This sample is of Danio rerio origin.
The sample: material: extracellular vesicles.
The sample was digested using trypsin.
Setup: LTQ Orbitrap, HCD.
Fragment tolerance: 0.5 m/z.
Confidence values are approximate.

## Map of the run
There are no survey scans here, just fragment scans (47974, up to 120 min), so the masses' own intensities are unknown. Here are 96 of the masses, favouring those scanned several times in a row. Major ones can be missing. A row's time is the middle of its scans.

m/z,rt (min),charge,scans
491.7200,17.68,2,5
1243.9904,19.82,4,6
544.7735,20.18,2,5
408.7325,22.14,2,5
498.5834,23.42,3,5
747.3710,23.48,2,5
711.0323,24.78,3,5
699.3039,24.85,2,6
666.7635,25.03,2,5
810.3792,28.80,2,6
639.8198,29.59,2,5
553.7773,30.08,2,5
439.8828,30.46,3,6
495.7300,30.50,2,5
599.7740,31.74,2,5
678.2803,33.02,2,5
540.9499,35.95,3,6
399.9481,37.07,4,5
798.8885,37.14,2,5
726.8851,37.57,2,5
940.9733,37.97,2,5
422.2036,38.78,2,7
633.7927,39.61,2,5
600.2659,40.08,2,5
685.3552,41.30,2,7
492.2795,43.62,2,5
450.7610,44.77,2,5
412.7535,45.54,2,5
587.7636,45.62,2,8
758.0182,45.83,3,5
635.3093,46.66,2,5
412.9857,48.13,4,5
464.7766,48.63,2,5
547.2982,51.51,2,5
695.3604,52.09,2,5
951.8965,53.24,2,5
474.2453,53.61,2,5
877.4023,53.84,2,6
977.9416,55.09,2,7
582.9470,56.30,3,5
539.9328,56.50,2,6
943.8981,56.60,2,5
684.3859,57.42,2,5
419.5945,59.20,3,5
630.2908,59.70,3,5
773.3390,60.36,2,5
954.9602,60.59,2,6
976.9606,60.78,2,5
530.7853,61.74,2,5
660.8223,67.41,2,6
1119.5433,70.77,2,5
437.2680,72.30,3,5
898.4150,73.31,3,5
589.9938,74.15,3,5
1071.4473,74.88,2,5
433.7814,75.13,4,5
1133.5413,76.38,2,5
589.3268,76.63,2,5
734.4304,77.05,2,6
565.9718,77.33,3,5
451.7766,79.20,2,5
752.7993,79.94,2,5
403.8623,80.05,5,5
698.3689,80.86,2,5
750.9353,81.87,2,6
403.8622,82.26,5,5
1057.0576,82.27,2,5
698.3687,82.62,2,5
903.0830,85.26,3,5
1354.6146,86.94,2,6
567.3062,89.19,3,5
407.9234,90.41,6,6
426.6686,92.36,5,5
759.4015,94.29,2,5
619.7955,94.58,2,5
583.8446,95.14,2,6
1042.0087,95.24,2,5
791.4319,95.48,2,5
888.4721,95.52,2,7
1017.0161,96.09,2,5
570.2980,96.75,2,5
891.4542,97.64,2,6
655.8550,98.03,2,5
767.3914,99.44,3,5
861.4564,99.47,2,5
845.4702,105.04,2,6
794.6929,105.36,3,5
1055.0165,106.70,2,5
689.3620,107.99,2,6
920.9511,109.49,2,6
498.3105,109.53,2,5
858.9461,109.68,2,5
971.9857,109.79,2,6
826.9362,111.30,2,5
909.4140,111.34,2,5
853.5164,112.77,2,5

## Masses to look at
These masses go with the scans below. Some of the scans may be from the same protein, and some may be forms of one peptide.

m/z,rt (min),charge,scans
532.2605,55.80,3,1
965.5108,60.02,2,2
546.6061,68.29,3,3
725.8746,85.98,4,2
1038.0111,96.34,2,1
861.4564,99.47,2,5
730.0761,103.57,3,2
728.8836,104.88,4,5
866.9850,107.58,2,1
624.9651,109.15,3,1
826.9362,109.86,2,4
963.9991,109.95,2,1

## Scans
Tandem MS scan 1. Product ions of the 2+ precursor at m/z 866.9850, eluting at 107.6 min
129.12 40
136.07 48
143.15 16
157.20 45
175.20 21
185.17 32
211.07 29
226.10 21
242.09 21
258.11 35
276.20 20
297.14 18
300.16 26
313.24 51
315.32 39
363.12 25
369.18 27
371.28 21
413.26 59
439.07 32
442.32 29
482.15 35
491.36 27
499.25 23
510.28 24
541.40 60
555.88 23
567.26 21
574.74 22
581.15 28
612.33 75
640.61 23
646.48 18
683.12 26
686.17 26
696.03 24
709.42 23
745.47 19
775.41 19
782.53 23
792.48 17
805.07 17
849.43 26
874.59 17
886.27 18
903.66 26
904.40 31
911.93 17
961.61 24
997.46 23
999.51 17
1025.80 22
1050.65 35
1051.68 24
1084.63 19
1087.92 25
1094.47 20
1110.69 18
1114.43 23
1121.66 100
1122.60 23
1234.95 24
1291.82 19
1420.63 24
Potential peptides:
- ALQEGIAFQYAKPLLA (0.99)
From: a variant or close relative of Vitellogenin 1 (vtg1, Q1LWN2)
Fragment ions:
imm. Y: 136.07
a2: 157.20
b2: 185.17
b3: 313.24
y4: 413.26
b4: 442.32
b5: 499.25
y5: 541.40
b6: 612.33
y12^2: 646.48
b13^2: 709.42
y7: 775.41
y8: 903.66
y9: 1050.65
y9 M+1: 1051.68
y10: 1121.66
y10 M+1: 1122.60
y12: 1291.82

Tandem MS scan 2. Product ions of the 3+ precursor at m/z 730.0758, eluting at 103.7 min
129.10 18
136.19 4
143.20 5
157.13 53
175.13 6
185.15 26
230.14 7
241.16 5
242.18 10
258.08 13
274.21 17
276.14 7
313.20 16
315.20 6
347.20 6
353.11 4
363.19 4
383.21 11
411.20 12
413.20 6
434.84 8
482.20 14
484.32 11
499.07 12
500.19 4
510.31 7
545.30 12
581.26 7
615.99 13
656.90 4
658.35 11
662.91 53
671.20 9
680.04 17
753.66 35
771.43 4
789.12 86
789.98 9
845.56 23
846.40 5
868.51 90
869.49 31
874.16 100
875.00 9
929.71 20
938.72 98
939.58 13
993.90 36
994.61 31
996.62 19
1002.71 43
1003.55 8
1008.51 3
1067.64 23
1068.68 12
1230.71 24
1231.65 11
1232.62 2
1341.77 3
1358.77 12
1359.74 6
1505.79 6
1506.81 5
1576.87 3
Relative to scan 1, this peptide measures about 455.25 Da heavier. Shared peaks include scan 1's b2 and b3. Shifted by that mass: that scan's y4 to 868.51 (y8 here), y5 to 996.62 (y9 here), y7 to 1230.71 (y11 here), y8 to 1358.77 (y12 here), y9 to 1505.79 (y13 here).
Potential peptides:
- ALQEGIAFQYAKPLLAAEVR (0.99)
From: a variant or close relative of Vitellogenin 1 (vtg1, Q1LWN2)
Fragment ions:
imm. Y: 136.19
a2 or y1-H2O: 157.13
y1: 175.13
b2: 185.15
y2: 274.21
b3: 313.20
y11^3: 411.20
y8^2: 434.84
b5-NH3: 482.20
y9^2 or b5: 499.07
y5: 545.30
y11^2: 615.99
y6: 658.35
y12^2: 680.04
y13^2: 753.66
y7: 771.43
y14^2: 789.12
y15^2: 845.56
y8: 868.51
y8 M+1: 869.49
y16^2: 874.16
y17-H2O^2: 929.71
y17^2: 938.72
y9: 996.62
y18^2: 1002.71
y10: 1067.64
y10 M+1: 1068.68
y11: 1230.71
y11 M+1: 1231.65
y12-NH3: 1341.77
y12: 1358.77
y12 M+1: 1359.74
y13: 1505.79
y13 M+1: 1506.81
y14: 1576.87

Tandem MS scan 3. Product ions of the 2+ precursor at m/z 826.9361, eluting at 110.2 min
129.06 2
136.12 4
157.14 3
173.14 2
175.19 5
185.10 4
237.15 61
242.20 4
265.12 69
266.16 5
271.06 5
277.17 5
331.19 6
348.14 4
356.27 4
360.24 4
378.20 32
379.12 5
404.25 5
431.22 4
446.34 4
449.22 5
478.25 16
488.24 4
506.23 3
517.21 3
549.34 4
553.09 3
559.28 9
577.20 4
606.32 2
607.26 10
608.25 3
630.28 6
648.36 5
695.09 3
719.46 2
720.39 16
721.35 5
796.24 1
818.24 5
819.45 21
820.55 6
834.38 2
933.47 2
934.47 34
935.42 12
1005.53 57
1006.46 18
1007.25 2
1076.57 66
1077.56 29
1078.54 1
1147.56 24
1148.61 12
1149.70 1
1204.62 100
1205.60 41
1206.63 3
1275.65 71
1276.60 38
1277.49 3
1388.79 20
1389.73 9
Potential peptides:
- TYLAGAAADVIEFGVR (0.99)
From: a variant or close relative of Vitellogenin 1 (vtg1, Q1LWN2)
Fragment ions:
imm. Y: 136.12
y1-H2O: 157.14
y1: 175.19
a2: 237.15
b2: 265.12
y3: 331.19
b3-H2O: 360.24
b3: 378.20
b3 M+1: 379.12
b4-H2O: 431.22
b4: 449.22
y4: 478.25
b5-H2O: 488.24
b5: 506.23
a6: 549.34
b6-H2O: 559.28
b6: 577.20
y5: 607.26
y5 M+1: 608.25
b7-H2O: 630.28
b7: 648.36
y14^2: 695.09
y6: 720.39
y6 M+1: 721.35
y7: 819.45
y7 M+1: 820.55
b9: 834.38
b10: 933.47
y8: 934.47
y8 M+1: 935.42
y9: 1005.53
y9 M+1: 1006.46
y10: 1076.57
y10 M+1: 1077.56
y11: 1147.56
y11 M+1: 1148.61
y12: 1204.62
y12 M+1: 1205.60
y13: 1275.65
y13 M+1: 1276.60
y14: 1388.79
y14 M+1: 1389.73

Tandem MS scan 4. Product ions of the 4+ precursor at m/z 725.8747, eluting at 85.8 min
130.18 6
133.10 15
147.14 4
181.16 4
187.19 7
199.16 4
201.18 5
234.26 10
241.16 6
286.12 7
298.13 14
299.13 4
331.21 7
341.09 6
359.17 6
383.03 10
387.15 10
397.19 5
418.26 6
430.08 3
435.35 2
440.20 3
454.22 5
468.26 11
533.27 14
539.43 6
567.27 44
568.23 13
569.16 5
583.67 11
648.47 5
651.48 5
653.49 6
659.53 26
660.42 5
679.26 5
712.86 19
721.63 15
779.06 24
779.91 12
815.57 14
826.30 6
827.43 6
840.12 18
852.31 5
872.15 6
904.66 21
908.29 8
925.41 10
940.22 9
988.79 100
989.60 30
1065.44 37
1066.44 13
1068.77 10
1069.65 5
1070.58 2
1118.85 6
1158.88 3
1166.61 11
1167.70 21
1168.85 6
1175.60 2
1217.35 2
Potential peptides:
- HC[+57.0215]VAVPTC[+57.0215]PAELLRPIHETATEAISK (0.99)
From: a variant or close relative of Vitellogenin 1 (vtg1, Q1LWN2)
Fragment ions:
y1-NH3: 130.18
y1: 147.14
b3^2: 199.16
y2: 234.26
b2: 298.13
b7^2: 383.03
b3: 397.19
y4: 418.26
b4: 468.26
b5: 567.27
b5 M+1: 568.23
y6: 648.47
y18^3 or b12-H2O^2: 659.53
y19^3: 712.86
precursor-H2O^4: 721.63
y21^3: 779.06
y15^2: 840.12
y16^2: 904.66
b8: 925.41
y17^2: 940.22
y18^2: 988.79
a10: 1065.44
y19^2: 1068.77
y21^2: 1167.70
y22^2: 1217.35

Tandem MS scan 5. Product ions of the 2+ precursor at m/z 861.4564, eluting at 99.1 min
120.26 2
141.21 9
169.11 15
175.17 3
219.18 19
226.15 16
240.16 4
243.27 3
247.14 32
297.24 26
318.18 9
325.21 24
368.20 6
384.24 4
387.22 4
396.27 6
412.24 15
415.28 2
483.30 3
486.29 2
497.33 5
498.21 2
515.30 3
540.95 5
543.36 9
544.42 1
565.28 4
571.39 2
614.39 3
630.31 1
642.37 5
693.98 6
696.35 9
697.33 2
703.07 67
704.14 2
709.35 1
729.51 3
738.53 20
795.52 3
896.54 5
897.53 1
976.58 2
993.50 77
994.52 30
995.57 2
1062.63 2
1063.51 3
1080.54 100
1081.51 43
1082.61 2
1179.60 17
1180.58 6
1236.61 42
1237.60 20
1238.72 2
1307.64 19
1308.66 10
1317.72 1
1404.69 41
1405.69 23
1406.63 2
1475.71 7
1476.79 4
Potential peptides:
- VFAPAGVSPTVMNLYR (0.99)
From: a variant or close relative of Vitellogenin 1 (vtg1, Q1LWN2)
Fragment ions:
imm. F: 120.26
y1: 175.17
a2: 219.18
b2: 247.14
b3: 318.18
a4: 387.22
b4: 415.28
b5: 486.29
y8^2: 497.33
a6: 515.30
y9^2: 540.95
b6: 543.36
b6 M+1: 544.42
y4: 565.28
a7: 614.39
b7: 642.37
y13-H2O^2: 693.98
y5: 696.35
y5 M+1: 697.33
y13^2: 703.07
y14^2: 738.53
y6: 795.52
y7: 896.54
y7 M+1: 897.53
y8: 993.50
y8 M+1: 994.52
y9-NH3: 1063.51
y9: 1080.54
y9 M+1: 1081.51
y10: 1179.60
y10 M+1: 1180.58
y11: 1236.61
y11 M+1: 1237.60
y12: 1307.64
y12 M+1: 1308.66
y13: 1404.69
y13 M+1: 1405.69
y14: 1475.71
y14 M+1: 1476.79

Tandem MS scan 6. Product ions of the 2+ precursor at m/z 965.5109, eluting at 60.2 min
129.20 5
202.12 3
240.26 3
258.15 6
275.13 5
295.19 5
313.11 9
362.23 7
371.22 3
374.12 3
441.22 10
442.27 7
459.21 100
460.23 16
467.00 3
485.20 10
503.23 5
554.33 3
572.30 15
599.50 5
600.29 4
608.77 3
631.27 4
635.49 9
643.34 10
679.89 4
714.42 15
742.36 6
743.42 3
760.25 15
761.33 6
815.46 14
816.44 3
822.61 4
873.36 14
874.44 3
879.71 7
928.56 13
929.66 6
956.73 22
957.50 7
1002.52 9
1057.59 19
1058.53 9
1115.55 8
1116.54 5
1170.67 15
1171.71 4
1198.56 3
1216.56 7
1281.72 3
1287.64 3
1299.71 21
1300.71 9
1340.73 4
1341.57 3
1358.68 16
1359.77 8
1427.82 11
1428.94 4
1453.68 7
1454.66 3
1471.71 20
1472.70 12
Potential peptides:
- ATNSEKEIELTAALPSQK (0.99)
From: a variant or close relative of Vitellogenin 1 (vtg1, Q1LWN2)
Fragment ions:
y1-H2O: 129.20
y2-NH3: 258.15
y2: 275.13
y3: 362.23
b4: 374.12
y4-H2O: 441.22
y4: 459.21
y4 M+1: 460.23
b5-H2O: 485.20
b5: 503.23
y5-H2O: 554.33
y5: 572.30
b11^2: 608.77
b6: 631.27
b12-H2O^2: 635.49
y6: 643.34
b13^2: 679.89
y7: 714.42
b7-H2O: 742.36
b7: 760.25
b7 M+1: 761.33
y8: 815.46
y8 M+1: 816.44
y15^2: 822.61
b8: 873.36
b8 M+1: 874.44
y16^2: 879.71
y9: 928.56
y9 M+1: 929.66
precursor-H2O^2: 956.73
b9: 1002.52
y10: 1057.59
y10 M+1: 1058.53
b10: 1115.55
b10 M+1: 1116.54
y11: 1170.67
y11 M+1: 1171.71
b11-H2O: 1198.56
b11: 1216.56
y12-H2O: 1281.72
b12: 1287.64
y12: 1299.71
y12 M+1: 1300.71
b13-H2O: 1340.73
b13: 1358.68
b13 M+1: 1359.77
y13: 1427.82
y13 M+1: 1428.94
b14-H2O: 1453.68
b14: 1471.71
b14 M+1: 1472.70

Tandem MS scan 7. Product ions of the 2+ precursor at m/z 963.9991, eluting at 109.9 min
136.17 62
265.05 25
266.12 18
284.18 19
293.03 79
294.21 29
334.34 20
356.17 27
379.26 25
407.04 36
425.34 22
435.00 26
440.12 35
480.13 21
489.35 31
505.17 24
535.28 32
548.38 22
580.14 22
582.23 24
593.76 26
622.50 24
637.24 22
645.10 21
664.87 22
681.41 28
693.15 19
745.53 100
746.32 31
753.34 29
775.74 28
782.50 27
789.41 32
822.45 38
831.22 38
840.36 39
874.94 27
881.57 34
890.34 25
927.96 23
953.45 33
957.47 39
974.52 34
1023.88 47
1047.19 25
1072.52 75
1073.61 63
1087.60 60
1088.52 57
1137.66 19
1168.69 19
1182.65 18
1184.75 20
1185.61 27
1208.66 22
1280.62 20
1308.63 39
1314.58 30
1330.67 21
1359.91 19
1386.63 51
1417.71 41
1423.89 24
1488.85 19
Potential peptides:
- YEFASEILQTPIQLM[+15.9949]K (0.50)
- YEFASEILQTPLQLM[+15.9949]K (0.50)
I/L variants: identical fragment masses.
From: a variant or close relative of Vitellogenin 1 (vtg1, Q1LWN2)
Fragment ions for the leading candidate:
a2: 265.05
b2: 293.03
y3: 407.04
b3: 440.12
y4: 535.28
b5-H2O: 580.14
y6: 745.53
b7-H2O: 822.45
b7: 840.36
b8: 953.45
y8: 974.52
y9: 1087.60
y10-H2O or b10: 1182.65

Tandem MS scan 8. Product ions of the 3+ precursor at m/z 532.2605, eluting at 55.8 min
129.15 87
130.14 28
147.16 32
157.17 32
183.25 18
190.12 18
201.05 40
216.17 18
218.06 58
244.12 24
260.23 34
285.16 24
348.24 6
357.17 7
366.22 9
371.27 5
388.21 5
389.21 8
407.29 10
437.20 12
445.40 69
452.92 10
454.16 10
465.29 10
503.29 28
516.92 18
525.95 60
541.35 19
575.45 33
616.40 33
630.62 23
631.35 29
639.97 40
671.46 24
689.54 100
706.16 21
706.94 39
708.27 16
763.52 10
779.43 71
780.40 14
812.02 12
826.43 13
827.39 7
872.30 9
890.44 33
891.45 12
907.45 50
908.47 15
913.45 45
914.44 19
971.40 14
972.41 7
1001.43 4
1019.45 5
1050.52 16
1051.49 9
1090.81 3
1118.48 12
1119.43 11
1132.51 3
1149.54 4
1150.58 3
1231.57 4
Potential peptides:
- GC[+57.0215]VEVHSYNAAFIK (0.99)
From: a variant or close relative of Vitellogenin 1 (vtg1, Q1LWN2)
Fragment ions:
y1-H2O: 129.15
y1: 147.16
a2: 190.12
b2: 218.06
y2: 260.23
y3-H2O: 389.21
y3: 407.29
y9-H2O^2: 516.92
y9^2: 525.95
y10^2: 575.45
y11^2: 639.97
y12^2: 689.54
y7: 826.43
y7 M+1: 827.39
y8: 913.45
y8 M+1: 914.44
y9: 1050.52
y9 M+1: 1051.49
y10-NH3: 1132.51
y10: 1149.54

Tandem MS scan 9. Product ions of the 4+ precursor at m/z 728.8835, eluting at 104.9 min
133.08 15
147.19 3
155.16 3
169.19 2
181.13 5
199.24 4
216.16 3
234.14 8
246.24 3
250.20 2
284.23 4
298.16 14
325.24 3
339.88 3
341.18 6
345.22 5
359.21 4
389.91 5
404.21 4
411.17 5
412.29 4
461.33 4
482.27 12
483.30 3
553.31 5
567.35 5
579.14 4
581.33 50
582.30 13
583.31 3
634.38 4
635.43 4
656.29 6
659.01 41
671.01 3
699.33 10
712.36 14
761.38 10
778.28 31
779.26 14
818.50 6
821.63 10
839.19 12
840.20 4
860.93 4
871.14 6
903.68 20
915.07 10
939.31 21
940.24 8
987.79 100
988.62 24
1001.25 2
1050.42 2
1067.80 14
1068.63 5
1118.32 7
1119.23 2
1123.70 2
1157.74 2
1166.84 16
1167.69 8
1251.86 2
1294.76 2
Potential peptides:
- HC[+57.0215]IAVPTC[+57.0215]PAELLRPIHEIATEAVSK (0.99)
From: a variant or close relative of Vitellogenin 1 (vtg1, Q1LWN2)
Fragment ions:
y1: 147.19
y2-H2O: 216.16
y2: 234.14
b2: 298.16
b6^2: 339.88
y4: 404.21
b3: 411.17
b4: 482.27
b4 M+1: 483.30
a5: 553.31
b5: 581.33
b5 M+1: 582.30
y6: 634.38
y18^3: 659.01
b18^3: 699.33
y19^3: 712.36
b7-H2O: 761.38
y21^3: 778.28
y8: 818.50
y15^2: 839.19
y16^2: 903.68
b16^2: 915.07
y17^2 or b8: 939.31
y18^2: 987.79
y19^2: 1067.80
y20^2: 1118.32
y21-H2O^2: 1157.74
y21^2: 1166.84
y23^2: 1251.86
y12: 1294.76

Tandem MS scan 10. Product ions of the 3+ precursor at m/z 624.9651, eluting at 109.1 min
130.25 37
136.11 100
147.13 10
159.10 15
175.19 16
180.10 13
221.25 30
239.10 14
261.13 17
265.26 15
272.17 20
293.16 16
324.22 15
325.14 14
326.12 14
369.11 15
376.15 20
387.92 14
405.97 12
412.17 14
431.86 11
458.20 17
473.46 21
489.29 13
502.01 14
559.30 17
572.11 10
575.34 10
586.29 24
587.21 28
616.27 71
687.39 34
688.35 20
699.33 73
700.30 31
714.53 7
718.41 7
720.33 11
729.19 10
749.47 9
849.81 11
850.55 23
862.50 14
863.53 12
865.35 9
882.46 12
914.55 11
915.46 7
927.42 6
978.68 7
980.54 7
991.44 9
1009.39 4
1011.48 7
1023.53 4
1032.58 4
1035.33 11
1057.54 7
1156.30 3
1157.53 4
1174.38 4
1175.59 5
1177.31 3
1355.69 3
Potential peptides: no peptide assigned

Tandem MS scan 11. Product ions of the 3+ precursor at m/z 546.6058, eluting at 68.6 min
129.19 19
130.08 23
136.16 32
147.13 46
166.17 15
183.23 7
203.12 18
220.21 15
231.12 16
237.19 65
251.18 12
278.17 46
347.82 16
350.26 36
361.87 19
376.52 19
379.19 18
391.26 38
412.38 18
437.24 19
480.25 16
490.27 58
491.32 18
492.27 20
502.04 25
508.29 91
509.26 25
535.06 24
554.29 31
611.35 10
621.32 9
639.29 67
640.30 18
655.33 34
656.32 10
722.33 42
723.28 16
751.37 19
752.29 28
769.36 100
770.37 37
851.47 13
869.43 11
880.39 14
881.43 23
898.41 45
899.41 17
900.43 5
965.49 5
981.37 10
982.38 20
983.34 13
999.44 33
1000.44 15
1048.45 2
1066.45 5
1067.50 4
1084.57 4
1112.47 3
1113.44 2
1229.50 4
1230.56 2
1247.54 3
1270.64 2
Potential peptides:
- VHLSAMTENTYLMK (0.99)
From: a variant or close relative of Vitellogenin 1 (vtg1, Q1LWN2)
Fragment ions:
y1-H2O: 129.19
y1-NH3: 130.08
imm. Y: 136.16
y1: 147.13
b2: 237.19
y2: 278.17
b3: 350.26
b7-H2O^2: 361.87
y3: 391.26
b4: 437.24
a5: 480.25
b5-H2O: 490.27
b5-H2O M+1: 491.32
b9^2: 492.27
b5: 508.29
b5 M+1: 509.26
y4: 554.29
a6: 611.35
b6-H2O: 621.32
b6: 639.29
b6 M+1: 640.30
y5: 655.33
y5 M+1: 656.32
b7-H2O: 722.33
b7-H2O M+1: 723.28
y6-H2O: 751.37
y6-NH3: 752.29
y6: 769.36
y6 M+1: 770.37
b8: 869.43
y7-H2O: 880.39
y7-NH3: 881.43
y7: 898.41
y7 M+1: 899.41
b9-H2O: 965.49
y8: 999.44
y8 M+1: 1000.44
b10-H2O: 1066.45
b10: 1084.57
y9-H2O: 1112.47
b11-H2O: 1229.50
b11: 1247.54
y11-H2O: 1270.64

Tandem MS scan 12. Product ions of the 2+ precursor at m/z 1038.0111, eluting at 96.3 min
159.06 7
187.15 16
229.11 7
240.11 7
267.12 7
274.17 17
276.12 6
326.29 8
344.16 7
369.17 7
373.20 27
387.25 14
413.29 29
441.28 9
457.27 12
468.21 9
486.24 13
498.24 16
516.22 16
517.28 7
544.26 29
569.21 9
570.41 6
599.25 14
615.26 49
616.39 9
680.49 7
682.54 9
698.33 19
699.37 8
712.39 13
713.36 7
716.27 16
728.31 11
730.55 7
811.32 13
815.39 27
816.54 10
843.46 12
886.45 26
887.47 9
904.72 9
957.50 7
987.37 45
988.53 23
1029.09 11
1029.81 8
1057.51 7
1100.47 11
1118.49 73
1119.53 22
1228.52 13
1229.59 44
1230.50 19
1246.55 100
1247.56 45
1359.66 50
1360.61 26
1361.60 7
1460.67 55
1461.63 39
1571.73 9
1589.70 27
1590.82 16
Potential peptides:
- VSADLETIQMTASLAMHEK (0.99)
From: a variant or close relative of Vitellogenin 1 (vtg1, Q1LWN2)
Fragment ions:
a2: 159.06
b2: 187.15
b3-H2O: 240.11
y2: 276.12
b4: 373.20
y3: 413.29
b5-H2O: 468.21
b5: 486.24
y4: 544.26
y5 or b6: 615.26
y12^2: 680.49
b7-H2O: 698.33
b7-H2O M+1: 699.37
b7: 716.27
y6: 728.31
b8-H2O: 811.32
y7: 815.39
y7 M+1: 816.54
y8: 886.45
y8 M+1: 887.47
b9: 957.50
y9: 987.37
y9 M+1: 988.53
precursor-H2O^2: 1029.09
y10-H2O: 1100.47
y10: 1118.49
y10 M+1: 1119.53
y11-H2O: 1228.52
y11: 1246.55
y11 M+1: 1247.56
y12: 1359.66
y12 M+1: 1360.61
y13: 1460.67
y13 M+1: 1461.63
y14-H2O: 1571.73
y14: 1589.70
y14 M+1: 1590.82

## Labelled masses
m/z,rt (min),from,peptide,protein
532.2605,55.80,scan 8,GC[+57.0215]VEVHSYNAAFIK,a variant or close relative of vtg1
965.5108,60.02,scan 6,ATNSEKEIELTAALPSQK,a variant or close relative of vtg1
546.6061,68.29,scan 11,VHLSAMTENTYLMK,a variant or close relative of vtg1
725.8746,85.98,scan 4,HC[+57.0215]VAVPTC[+57.0215]PAELLRPIHETATEAISK,a variant or close relative of vtg1
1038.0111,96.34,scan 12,VSADLETIQMTASLAMHEK,a variant or close relative of vtg1
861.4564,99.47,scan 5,VFAPAGVSPTVMNLYR,a variant or close relative of vtg1
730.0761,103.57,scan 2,ALQEGIAFQYAKPLLAAEVR,a variant or close relative of vtg1
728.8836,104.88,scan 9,HC[+57.0215]IAVPTC[+57.0215]PAELLRPIHEIATEAVSK,a variant or close relative of vtg1
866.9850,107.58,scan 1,ALQEGIAFQYAKPLLA,a variant or close relative of vtg1
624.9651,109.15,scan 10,not assigned,-
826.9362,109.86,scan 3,TYLAGAAADVIEFGVR,a variant or close relative of vtg1
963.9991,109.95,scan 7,YEFASEILQTPIQLM[+15.9949]K (I or L uncertain),a variant or close relative of vtg1

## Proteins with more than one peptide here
- Scans 1, 2, 3, 4, 5, 6, 7, 8, 9, 11 and 12: 11 peptides of Vitellogenin 1 (vtg1, Q1LWN2) or of its close relatives.